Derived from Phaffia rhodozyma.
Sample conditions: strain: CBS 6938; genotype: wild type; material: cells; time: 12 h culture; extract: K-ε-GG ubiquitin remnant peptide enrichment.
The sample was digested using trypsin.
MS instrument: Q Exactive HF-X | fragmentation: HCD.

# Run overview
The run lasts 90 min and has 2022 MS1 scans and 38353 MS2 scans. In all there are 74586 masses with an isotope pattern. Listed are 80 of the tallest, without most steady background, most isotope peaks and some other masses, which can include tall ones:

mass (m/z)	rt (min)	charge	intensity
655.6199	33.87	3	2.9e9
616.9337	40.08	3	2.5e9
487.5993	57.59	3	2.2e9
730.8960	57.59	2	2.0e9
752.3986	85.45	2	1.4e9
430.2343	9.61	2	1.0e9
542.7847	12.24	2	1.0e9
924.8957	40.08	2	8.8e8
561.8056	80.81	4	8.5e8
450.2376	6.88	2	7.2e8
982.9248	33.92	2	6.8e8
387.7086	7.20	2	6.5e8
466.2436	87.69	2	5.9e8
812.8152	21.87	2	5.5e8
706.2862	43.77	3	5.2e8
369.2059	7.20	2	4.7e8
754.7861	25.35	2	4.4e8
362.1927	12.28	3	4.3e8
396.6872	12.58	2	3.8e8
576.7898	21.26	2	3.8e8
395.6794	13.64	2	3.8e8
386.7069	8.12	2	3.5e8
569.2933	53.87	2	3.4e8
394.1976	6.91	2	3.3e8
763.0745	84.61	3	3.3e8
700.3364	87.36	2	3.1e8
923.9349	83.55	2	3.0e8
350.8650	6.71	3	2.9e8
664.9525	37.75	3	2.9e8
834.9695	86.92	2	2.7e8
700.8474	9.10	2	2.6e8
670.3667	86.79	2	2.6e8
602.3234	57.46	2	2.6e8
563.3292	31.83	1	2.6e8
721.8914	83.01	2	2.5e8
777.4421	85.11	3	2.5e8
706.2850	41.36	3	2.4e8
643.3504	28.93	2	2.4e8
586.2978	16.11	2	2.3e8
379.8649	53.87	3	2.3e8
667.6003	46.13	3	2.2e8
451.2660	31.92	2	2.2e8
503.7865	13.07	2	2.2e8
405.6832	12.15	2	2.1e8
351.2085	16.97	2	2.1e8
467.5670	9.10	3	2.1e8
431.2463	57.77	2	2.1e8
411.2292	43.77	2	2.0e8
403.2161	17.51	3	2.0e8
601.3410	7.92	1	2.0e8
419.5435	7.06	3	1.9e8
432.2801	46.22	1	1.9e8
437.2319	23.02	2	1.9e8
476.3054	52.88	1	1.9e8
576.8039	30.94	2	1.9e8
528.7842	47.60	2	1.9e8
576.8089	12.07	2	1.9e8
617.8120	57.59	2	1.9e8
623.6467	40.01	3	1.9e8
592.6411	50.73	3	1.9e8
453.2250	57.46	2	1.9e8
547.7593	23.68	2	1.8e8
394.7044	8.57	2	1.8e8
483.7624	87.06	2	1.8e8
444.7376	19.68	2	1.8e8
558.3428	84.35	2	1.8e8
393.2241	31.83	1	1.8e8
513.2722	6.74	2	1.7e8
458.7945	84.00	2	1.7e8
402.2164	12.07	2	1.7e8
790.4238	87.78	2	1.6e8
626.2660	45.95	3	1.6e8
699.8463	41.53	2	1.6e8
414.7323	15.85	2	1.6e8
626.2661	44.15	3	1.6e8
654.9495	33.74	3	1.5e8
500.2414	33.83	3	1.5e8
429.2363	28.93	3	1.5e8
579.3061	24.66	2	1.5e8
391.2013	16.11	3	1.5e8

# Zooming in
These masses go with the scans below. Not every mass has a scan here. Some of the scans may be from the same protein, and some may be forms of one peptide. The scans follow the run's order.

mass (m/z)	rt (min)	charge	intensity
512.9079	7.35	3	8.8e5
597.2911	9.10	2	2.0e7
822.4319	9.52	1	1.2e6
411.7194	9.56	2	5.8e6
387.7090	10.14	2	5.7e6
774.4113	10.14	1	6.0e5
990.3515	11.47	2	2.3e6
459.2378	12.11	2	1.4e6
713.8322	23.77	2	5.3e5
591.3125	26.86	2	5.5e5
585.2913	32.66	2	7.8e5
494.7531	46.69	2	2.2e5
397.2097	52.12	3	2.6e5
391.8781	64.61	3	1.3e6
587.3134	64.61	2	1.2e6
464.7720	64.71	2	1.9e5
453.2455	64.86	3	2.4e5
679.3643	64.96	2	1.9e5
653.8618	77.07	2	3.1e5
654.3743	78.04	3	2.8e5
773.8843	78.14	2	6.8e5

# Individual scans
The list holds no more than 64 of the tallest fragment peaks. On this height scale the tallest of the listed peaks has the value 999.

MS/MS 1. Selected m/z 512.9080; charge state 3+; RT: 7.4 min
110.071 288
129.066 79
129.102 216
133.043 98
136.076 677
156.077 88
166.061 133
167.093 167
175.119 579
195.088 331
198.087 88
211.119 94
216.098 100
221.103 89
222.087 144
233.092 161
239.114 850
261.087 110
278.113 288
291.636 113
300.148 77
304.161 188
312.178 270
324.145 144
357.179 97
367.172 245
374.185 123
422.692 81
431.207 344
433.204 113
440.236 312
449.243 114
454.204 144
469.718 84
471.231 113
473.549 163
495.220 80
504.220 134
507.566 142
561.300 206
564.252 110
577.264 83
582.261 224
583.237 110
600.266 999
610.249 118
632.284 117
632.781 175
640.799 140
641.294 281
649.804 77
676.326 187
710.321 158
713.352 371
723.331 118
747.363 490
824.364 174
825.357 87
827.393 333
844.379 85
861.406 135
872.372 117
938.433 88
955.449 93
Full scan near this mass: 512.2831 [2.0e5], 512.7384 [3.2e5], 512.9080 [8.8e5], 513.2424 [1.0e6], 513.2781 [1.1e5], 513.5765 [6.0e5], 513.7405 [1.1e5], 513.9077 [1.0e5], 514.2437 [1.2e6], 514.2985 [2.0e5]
Fragment annotation: 110.071: imm H; 133.043: imm C(cam); 175.119: y1; 198.087: int(QS-18); 211.119: a2; 216.098: int(QS); 221.103: b2-18; 239.114: b2; 291.636: b5(2+); 312.178: y2; 357.179: y5(2+); 367.172: b3; 440.236: y3; 454.204: b4; 469.718: y7-17(2+); 564.252: b5-18; 577.264: y9-17(2+); 582.261: b5; 583.237: y4-17; 600.266: y4; 640.799: y10-18(2+); 641.294: y10-17(2+); 649.804: y10(2+); 710.321: b6; 713.352: y5; 824.364: b7; 827.393: y6; 938.433: y7-17; 955.449: y7
Likeliest peptide: THQSQQNLC(cam)QHR
How sure: 99%
Close rivals: none

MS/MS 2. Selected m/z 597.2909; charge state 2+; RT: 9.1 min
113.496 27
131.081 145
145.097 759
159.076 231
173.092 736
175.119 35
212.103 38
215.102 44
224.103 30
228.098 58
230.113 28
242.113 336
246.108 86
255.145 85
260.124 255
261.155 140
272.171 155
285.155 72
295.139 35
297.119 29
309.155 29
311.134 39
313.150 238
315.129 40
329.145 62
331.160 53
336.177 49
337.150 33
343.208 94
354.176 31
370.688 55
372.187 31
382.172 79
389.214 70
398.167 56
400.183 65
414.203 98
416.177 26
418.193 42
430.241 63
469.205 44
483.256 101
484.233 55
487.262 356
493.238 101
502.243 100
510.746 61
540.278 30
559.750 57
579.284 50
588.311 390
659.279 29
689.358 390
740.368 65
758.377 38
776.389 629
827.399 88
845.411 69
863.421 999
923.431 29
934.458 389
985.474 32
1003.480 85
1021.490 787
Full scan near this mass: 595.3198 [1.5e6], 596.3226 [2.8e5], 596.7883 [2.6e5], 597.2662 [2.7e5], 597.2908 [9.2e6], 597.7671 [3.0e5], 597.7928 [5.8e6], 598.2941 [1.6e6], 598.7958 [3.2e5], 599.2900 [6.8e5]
Fragment annotation: 131.081: int(AS-28); 145.097: a2; 159.076: int(AS); 173.092: b2; 175.119: y1; 212.103: int(ASA-18); 228.098: int(SAS-18); 230.113: int(ASA); 242.113: b3-18; 246.108: int(SAS); 255.145: y2-17; 260.124: b3; 272.171: y2; 313.150: b4-18; 331.160: b4; 336.177: y7-18(2+); 343.208: y3; 400.183: b5-18; 418.193: b5; 430.241: y4; 487.262: y5; 502.243: y11-18(2+); 588.311: y6; 689.358: y7; 758.377: y8-18; 776.389: y8; 845.411: y9-18; 863.421: y9; 934.458: y10; 1003.480: y11-18; 1021.490: y11
Likeliest peptide: TASASSTTGSAPR
How sure: 99%
Close rivals: none

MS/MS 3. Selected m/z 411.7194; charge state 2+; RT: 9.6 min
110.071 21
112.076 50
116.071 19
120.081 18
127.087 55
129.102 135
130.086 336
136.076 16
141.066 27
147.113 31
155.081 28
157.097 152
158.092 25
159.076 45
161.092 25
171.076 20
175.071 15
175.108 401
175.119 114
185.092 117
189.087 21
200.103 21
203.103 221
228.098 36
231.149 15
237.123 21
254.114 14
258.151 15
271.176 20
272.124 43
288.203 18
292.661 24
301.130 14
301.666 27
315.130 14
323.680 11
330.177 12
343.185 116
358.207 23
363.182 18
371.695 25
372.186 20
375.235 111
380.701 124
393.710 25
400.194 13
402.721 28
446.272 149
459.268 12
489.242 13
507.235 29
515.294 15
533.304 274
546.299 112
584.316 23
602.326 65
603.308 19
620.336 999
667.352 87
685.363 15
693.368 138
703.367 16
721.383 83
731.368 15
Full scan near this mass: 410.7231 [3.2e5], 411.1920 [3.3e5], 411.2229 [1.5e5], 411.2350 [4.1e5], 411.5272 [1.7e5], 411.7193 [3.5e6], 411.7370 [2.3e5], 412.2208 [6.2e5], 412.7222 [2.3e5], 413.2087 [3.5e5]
Fragment annotation: 141.066: int(SA-18); 158.092: y1-17; 159.076: int(SA); 161.092: int(TS-28); 171.076: int(TS-18); 175.071: int(SS); 175.108: a2; 175.119: y1; 185.092: b2-18; 189.087: int(TS); 203.103: b2; 258.151: y5-18(2+); 271.176: y2-17; 272.124: b3-18; 288.203: y2; 301.666: y6-18(2+); 358.207: y3-17; 375.235: y3; 446.272: y4; 515.294: y5-18; 533.304: y5; 602.326: y6-18; 603.308: y6-17; 620.336: y6; 703.367: y7-18; 721.383: y7
Likeliest peptide: TTSSASLR
How sure: 99%
Close rivals: none

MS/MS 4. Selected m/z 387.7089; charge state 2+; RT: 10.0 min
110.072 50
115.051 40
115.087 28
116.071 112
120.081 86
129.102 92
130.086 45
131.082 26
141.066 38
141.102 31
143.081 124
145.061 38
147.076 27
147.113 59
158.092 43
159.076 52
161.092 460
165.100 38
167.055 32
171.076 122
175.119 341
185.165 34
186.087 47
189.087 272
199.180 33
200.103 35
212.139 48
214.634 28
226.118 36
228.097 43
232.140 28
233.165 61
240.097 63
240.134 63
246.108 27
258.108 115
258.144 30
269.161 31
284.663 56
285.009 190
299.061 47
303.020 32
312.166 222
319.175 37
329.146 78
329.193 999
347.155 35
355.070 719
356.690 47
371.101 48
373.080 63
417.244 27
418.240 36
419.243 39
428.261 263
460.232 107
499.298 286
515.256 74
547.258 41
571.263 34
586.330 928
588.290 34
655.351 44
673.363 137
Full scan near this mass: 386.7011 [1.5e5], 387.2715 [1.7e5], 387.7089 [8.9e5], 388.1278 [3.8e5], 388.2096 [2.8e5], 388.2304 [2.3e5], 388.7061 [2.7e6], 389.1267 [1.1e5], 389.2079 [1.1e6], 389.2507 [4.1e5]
Fragment annotation: 131.082: int(SA-28); 141.066: int(SA-18); 158.092: y1-17; 159.076: int(SA); 161.092: a2; 171.076: b2-18; 175.119: y1; 189.087: b2; 214.634: y4(2+); 228.097: int(SSA-18); 232.140: y2; 240.134: int(SAV-18); 246.108: int(SSA); 258.108: b3-18; 258.144: int(SAV); 284.663: y6-18(2+); 312.166: y3-17; 329.146: b4-18; 329.193: y3; 347.155: b4; 428.261: y4; 499.298: y5; 586.330: y6; 655.351: y7-18; 673.363: y7
Likeliest peptide: TSSAVPGR
How sure: 99%
Close rivals: none

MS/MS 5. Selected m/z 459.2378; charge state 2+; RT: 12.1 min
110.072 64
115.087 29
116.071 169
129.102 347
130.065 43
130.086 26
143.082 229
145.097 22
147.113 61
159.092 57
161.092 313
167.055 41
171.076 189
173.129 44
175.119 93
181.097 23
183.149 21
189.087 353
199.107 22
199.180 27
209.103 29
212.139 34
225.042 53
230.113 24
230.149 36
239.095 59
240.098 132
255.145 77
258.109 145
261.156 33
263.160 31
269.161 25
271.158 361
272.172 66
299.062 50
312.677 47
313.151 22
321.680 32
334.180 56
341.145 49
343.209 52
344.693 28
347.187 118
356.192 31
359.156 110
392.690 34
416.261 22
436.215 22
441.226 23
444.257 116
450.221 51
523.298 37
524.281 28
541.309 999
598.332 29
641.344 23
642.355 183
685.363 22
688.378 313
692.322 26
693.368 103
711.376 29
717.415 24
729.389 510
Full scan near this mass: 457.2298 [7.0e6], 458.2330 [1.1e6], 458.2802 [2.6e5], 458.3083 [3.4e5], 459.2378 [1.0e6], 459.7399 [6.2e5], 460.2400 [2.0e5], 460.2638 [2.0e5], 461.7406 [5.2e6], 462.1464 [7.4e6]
Fragment annotation: 161.092: a2; 171.076: b2-18; 175.119: y1; 181.097: int(TP-18); 189.087: b2; 199.107: int(TP); 255.145: y2-17; 258.109: b3-18; 271.158: y5(2+); 272.172: y2; 312.677: y6-18(2+); 321.680: y6(2+); 343.209: y3; 356.192: y7-18(2+); 359.156: b4-18; 444.257: y4; 523.298: y5-18; 524.281: y5-17; 541.309: y5; 642.355: y6; 711.376: y7-18; 729.389: y7
Likeliest peptide: STSTPTAPR
How sure: 99%
Close rivals: none

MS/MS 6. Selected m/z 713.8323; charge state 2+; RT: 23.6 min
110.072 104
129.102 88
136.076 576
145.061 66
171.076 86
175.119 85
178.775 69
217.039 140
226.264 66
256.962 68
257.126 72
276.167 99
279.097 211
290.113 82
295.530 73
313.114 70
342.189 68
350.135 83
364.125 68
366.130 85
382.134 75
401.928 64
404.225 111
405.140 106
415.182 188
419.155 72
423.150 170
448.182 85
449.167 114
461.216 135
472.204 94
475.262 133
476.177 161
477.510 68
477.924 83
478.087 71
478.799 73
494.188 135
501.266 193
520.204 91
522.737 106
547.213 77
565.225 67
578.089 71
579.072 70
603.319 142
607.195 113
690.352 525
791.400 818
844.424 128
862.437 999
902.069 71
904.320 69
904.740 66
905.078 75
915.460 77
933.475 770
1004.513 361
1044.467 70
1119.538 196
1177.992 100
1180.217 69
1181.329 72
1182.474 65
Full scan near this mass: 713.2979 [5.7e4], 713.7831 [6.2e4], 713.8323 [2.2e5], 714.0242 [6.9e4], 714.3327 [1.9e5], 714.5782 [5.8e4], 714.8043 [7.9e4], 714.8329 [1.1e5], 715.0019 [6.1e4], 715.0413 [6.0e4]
Fragment annotation: 136.076: imm Y; 145.061: b2; 175.119: y1; 276.167: y2; 279.097: int(YD); 290.113: b3-18; 350.135: int(YDA); 366.130: int(SYD); 404.225: y3; 405.140: b4-18; 423.150: b4; 475.262: y4; 476.177: b5-18; 494.188: b5; 547.213: b6-18; 565.225: b6; 603.319: y5; 690.352: y6; 791.400: y7; 844.424: y8-18; 862.437: y8; 915.460: y9-18; 933.475: y9; 1004.513: y10; 1119.538: y11
Likeliest peptide: GSYDAAATSQAQTR
How sure: 99%
Close rivals: none

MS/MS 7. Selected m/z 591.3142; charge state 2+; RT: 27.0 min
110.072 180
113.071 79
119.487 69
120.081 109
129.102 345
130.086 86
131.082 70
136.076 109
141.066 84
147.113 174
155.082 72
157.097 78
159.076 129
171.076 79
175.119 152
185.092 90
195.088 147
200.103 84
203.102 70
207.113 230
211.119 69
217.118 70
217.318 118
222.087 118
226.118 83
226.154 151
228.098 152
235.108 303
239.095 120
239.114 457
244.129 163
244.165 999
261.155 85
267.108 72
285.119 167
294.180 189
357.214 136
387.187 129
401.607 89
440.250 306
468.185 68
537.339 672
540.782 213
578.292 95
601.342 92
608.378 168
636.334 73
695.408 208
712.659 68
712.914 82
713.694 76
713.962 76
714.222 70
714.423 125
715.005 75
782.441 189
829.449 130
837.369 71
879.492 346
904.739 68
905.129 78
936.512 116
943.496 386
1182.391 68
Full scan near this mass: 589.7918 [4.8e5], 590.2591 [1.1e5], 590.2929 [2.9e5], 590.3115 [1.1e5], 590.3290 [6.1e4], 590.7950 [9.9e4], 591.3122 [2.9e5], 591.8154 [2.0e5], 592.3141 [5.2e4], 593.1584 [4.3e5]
Fragment annotation: 129.102: y1-18; 130.086: y1-17; 131.082: a2; 141.066: b2-18; 147.113: y1; 159.076: b2; 226.154: y2-18; 228.098: b3-18; 244.165: y2; 285.119: b4-18; 294.180: int(PPV); 440.250: y9(2+); 537.339: y5; 608.378: y6; 695.408: y7; 782.441: y8; 879.492: y9; 936.512: y10
Likeliest peptide: GTSGPSSAPPVPK
How sure: 99%
Close rivals: none

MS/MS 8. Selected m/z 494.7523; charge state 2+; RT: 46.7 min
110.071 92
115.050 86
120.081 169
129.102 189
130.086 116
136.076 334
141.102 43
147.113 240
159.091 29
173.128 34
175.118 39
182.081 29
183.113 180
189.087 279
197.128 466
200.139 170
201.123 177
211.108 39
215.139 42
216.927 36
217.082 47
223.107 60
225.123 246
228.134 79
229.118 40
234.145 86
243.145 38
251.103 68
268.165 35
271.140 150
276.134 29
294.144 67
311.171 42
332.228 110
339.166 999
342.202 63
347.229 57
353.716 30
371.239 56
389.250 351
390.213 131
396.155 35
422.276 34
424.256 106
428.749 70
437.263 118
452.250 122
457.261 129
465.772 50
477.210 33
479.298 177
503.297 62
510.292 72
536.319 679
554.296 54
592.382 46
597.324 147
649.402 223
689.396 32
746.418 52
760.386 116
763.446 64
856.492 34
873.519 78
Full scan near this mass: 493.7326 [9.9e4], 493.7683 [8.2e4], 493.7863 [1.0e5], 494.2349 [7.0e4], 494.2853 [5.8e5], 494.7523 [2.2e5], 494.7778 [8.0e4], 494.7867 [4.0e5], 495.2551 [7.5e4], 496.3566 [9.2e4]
Fragment annotation: 129.102: y1-18; 130.086: y1-17; 136.076: imm Y; 147.113: y1; 201.123: a2; 211.108: b2-18; 229.118: b2; 234.145: y2; 347.229: y3; 510.292: y4; 597.324: y5; 760.386: y6
Likeliest peptide: EVYSYLSK
How sure: 98%
Close rivals: none

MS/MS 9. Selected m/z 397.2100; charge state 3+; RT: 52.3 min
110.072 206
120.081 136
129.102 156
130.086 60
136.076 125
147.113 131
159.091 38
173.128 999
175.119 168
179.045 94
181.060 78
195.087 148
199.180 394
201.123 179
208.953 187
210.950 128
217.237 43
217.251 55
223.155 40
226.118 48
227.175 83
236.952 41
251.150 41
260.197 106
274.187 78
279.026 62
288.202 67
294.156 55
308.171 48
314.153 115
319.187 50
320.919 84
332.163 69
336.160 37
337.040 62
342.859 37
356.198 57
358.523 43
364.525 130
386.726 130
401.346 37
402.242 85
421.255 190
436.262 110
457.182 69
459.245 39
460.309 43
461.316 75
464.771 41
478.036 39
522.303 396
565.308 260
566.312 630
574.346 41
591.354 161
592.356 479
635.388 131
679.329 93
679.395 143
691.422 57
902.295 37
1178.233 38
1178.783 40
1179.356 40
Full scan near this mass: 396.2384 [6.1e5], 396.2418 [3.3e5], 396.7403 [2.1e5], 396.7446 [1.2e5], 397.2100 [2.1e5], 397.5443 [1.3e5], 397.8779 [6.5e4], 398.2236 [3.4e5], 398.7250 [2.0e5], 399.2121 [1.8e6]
Fragment annotation: 110.072: imm H; 120.081: imm F; 175.119: y1; 274.187: y2; 386.726: y6(2+); 421.255: y3; 436.262: y7(2+); 464.771: y8(2+); 522.303: y4; 635.388: y5
Likeliest peptide: NM(ox)GVHITFVR
How sure: 99%
Close rivals: none

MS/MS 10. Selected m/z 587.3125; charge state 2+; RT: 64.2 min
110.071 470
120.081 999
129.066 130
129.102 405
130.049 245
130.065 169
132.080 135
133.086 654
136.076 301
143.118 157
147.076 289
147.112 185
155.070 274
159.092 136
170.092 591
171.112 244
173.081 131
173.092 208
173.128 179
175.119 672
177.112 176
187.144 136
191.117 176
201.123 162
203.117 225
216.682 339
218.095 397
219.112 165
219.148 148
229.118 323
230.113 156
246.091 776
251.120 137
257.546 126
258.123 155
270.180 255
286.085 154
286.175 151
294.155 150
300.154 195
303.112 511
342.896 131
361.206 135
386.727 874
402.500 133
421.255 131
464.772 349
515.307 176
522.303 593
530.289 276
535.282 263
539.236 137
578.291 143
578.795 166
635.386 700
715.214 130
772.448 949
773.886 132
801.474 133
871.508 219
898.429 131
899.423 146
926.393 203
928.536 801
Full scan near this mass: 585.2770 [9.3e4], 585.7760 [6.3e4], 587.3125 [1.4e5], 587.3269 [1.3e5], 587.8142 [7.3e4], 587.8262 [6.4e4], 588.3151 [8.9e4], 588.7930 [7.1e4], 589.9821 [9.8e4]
Compared with scan 9, the neutral mass is about 16.00 Da lighter. The peaks in common include scan 9's y1, y3, y4, y5, y6(2+) and y8(2+).
Fragment annotation: 110.071: imm H; 120.081: imm F; 175.119: y1; 218.095: a2; 246.091: b2; 286.085: b3-17; 294.155: int(GVH); 303.112: b3; 386.727: y6(2+); 421.255: y3; 464.772: y8(2+); 522.303: y4; 530.289: y9(2+); 539.236: b5; 578.795: prec-17(2+); 635.386: y5; 772.448: y6; 871.508: y7; 928.536: y8
Likeliest peptide: NMGVHITFVR
How sure: 99%
Close rivals: none

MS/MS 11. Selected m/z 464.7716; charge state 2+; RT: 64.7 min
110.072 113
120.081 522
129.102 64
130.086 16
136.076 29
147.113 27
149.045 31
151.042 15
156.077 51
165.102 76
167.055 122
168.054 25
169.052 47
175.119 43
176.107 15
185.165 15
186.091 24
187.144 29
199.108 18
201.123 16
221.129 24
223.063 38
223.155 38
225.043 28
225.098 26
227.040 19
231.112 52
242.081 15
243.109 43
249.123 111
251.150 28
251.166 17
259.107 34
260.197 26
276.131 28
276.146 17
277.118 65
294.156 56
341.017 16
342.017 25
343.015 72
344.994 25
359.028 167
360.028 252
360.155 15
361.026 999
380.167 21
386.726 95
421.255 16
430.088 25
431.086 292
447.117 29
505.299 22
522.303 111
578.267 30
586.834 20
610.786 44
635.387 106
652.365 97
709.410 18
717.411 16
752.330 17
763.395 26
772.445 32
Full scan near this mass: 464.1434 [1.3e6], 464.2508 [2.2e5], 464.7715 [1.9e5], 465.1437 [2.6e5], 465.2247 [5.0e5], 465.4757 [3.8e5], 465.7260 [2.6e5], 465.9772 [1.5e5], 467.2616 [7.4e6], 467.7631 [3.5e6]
Relative to scan 10, this peptide measures about 245.08 Da lighter. The peaks in common include scan 10's y1, y3, y4, y5, y6 and y6(2+). Moved by the same mass: that scan's b5 to 294.156 (b3 here).
Fragment annotation: 110.072: imm H; 120.081: imm F; 129.102: a2; 175.119: y1; 276.146: b3-18; 294.156: b3; 386.726: y6(2+); 421.255: y3; 522.303: y4; 635.387: y5; 772.445: y6
Likeliest peptide: GVHITFVR
How sure: 75%
Close rivals: something else, 25%

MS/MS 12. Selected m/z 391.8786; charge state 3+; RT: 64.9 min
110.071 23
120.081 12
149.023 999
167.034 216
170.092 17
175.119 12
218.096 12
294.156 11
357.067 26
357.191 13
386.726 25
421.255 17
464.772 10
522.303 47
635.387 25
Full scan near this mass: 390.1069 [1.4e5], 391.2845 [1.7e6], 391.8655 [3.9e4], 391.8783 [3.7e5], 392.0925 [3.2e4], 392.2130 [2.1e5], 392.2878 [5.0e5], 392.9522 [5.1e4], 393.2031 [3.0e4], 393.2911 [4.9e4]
The same neutral mass as scan 10, at another charge. Recurring here: scan 10's y1, y3, y4, y5, y6(2+) and y8(2+).
Fragment annotation: 110.071: imm H; 120.081: imm F; 175.119: y1; 218.096: a2; 386.726: y6(2+); 421.255: y3; 464.772: y8(2+); 522.303: y4; 635.387: y5
Likeliest peptide: NMGVHITFVR
How sure: 90%
Close rivals: none

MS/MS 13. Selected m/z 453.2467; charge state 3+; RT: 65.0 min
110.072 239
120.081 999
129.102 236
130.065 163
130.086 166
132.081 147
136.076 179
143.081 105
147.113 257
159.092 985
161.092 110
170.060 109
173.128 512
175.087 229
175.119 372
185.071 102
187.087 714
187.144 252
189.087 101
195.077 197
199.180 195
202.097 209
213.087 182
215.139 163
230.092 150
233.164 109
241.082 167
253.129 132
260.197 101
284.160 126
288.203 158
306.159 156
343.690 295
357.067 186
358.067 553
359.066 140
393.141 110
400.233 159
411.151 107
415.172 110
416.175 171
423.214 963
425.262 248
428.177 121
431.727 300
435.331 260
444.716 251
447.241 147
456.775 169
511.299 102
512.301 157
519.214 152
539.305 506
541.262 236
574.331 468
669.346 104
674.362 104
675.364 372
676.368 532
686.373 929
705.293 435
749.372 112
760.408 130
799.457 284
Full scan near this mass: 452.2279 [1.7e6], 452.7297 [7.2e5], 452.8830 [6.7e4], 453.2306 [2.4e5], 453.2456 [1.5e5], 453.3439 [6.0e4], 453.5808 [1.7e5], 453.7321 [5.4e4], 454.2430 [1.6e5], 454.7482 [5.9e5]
Fragment annotation: 110.072: imm H; 120.081: imm F; 175.119: y1; 241.082: b2-17; 288.203: y2; 343.690: y5(2+); 400.233: y6(2+); 425.262: y3; 428.177: b4-18; 447.241: prec-18(3+); 456.775: y7(2+); 539.305: y4; 541.262: b5-18; 669.346: y5-17; 686.373: y5; 799.457: y6
Likeliest peptide: QESTLIFNHLR
How sure: 99%
Close rivals: none

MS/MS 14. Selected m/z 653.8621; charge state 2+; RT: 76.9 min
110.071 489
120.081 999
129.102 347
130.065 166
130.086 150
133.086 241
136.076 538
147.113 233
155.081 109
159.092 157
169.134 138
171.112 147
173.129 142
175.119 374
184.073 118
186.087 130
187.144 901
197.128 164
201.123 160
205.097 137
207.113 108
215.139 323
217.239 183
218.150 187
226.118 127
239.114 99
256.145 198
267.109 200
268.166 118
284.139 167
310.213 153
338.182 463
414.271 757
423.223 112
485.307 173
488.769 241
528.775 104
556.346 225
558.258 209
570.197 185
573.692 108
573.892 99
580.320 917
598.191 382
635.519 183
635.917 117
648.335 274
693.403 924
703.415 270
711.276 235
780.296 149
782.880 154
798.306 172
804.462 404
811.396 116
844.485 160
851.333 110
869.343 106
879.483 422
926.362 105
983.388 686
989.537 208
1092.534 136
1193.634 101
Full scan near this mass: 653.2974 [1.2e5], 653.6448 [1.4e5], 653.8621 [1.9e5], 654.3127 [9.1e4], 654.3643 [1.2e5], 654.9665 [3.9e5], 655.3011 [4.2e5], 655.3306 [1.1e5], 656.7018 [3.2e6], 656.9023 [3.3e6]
Fragment annotation: 120.081: imm F; 129.102: y1-18; 130.086: y1-17; 147.113: y1; 171.112: b2; 201.123: y2-17; 218.150: y2; 268.166: int(APV); 414.271: y4; 485.307: y5; 556.346: y6; 703.415: y7; 804.462: y8; 989.537: y10; 1193.634: y12
Likeliest peptide: LGFGQTFAAPVAK
How sure: 99%
Close rivals: none

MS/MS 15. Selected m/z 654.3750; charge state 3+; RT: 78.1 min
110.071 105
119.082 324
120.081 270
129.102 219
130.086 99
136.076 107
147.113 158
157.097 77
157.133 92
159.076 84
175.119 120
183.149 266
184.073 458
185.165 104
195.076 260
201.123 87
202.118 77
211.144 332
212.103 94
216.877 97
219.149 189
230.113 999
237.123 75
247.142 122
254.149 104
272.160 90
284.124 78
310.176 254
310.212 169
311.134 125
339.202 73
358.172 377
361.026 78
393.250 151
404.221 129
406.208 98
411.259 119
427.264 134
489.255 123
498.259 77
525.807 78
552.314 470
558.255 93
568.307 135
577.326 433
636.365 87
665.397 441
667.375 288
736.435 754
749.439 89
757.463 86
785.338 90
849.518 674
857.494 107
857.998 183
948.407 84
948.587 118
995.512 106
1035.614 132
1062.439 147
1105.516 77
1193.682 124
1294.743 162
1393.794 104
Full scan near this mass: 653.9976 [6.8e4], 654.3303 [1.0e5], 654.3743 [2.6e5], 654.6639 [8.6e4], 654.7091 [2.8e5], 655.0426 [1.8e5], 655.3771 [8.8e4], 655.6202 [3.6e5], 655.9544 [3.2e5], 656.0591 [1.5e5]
Fragment annotation: 129.102: y1-18; 130.086: y1-17; 136.076: imm Y; 147.113: y1; 159.076: int(TG); 183.149: int(PI-28); 201.123: int(VT); 202.118: a2; 211.144: int(PI); 212.103: b2-18; 230.113: b2; 310.176: y2; 310.212: int(PIV); 339.202: int(QPI); 358.172: b3; 406.208: int(K(gg)Y); 411.259: int(PIVT); 427.264: int(ALK(gg)); 552.314: y3; 568.307: b5; 665.397: y4; 667.375: b6; 736.435: y5; 849.518: y6; 857.494: y15-18(2+); 857.998: y15-17(2+); 948.587: y7; 995.512: b10-18; 1035.614: y8; 1193.682: y10; 1294.743: y11; 1393.794: y12
Likeliest peptide: TQQPIVTGTSVLALK(gg)YK
How sure: 99%
Close rivals: none

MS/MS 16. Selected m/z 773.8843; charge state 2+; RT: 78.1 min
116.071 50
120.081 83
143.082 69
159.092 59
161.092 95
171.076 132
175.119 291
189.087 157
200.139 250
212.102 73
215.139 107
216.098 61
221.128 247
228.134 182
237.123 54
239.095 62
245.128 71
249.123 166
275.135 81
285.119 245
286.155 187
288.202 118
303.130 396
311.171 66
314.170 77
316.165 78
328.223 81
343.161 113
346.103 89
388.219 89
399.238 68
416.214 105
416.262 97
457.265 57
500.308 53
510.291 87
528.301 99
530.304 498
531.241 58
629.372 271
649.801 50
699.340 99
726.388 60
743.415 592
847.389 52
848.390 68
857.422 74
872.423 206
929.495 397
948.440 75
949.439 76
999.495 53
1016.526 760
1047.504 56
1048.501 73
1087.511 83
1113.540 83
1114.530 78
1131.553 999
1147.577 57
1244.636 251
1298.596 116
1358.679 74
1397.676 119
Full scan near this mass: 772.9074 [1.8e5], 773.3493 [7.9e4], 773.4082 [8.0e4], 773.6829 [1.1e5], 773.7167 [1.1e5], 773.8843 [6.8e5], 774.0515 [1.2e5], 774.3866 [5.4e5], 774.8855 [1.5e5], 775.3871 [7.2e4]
Fragment annotation: 159.092: imm W; 161.092: a2; 171.076: b2-18; 175.119: y1; 189.087: b2; 200.139: int(NL-28); 216.098: int(TN); 228.134: int(NL); 275.135: a3; 285.119: b3-18; 288.202: y2; 303.130: b3; 343.161: int(NLD); 388.219: a4; 399.238: y3-17; 416.214: b4; 416.262: y3; 530.304: y4; 531.241: b5; 629.372: y5; 726.388: y6-17; 743.415: y6; 929.495: y7; 999.495: y8-17; 1016.526: y8; 1113.540: y9-18; 1114.530: y9-17; 1131.553: y9; 1244.636: y10; 1358.679: y11
Likeliest peptide: STNLDSWNVNQLR
How sure: 99%
Close rivals: none

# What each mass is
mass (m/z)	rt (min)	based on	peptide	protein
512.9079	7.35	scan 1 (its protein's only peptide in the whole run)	THQSQQNLC(cam)QHR	DUF3295 domain-containing protein (A0A0F7SL11) (rests on one peptide)
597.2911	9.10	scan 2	TASASSTTGSAPR	Predicted GTPase-activating protein (A0A0F7SID3)
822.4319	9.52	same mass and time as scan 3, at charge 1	TTSSASLR	Predicted GTPase-activating protein (A0A0F7SID3)
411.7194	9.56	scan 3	TTSSASLR	Predicted GTPase-activating protein (A0A0F7SID3)
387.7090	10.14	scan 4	TSSAVPGR	Predicted GTPase-activating protein (A0A0F7SID3)
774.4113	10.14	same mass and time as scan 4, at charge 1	TSSAVPGR	Predicted GTPase-activating protein (A0A0F7SID3)
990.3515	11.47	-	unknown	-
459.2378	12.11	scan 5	STSTPTAPR	Predicted GTPase-activating protein (A0A0F7SID3)
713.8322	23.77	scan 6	GSYDAAATSQAQTR	Predicted GTPase-activating protein (A0A0F7SID3)
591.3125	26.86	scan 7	GTSGPSSAPPVPK	Predicted GTPase-activating protein (A0A0F7SID3)
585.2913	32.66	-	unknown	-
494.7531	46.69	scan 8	EVYSYLSK	Proteasome subunit beta (A0A0F7SEQ3)
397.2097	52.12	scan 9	NM(ox)GVHITFVR	Predicted GTPase-activating protein (A0A0F7SID3)
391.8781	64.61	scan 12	NMGVHITFVR	Predicted GTPase-activating protein (A0A0F7SID3)
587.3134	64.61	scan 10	NMGVHITFVR	Predicted GTPase-activating protein (A0A0F7SID3)
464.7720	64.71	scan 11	GVHITFVR (uncertain)	Predicted GTPase-activating protein (A0A0F7SID3), if the peptide is right
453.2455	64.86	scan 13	QESTLIFNHLR	Predicted GTPase-activating protein (A0A0F7SID3)
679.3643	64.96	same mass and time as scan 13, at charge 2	QESTLIFNHLR	Predicted GTPase-activating protein (A0A0F7SID3)
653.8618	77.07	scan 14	LGFGQTFAAPVAK	Predicted GTPase-activating protein (A0A0F7SID3)
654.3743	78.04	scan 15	TQQPIVTGTSVLALK(gg)YK	Proteasome subunit beta (A0A0F7SEQ3)
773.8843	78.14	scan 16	STNLDSWNVNQLR	Predicted GTPase-activating protein (A0A0F7SID3)

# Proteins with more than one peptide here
- Scans 2, 3, 4, 5, 6, 7, 9, 10, 12, 13, 14 and 16: 10 peptides of Predicted GTPase-activating protein (A0A0F7SID3, Phaffia rhodozyma). These scans cover residues 495-505, 542-564, 677-714, 790-815 and 850-863 of its 943 residues. Scan 11 may belong here too.
- Scans 8 and 15: 2 peptides of Proteasome subunit beta (A0A0F7SEQ3, Phaffia rhodozyma). These scans cover residues 52-68 and 138-145 of its 275 residues.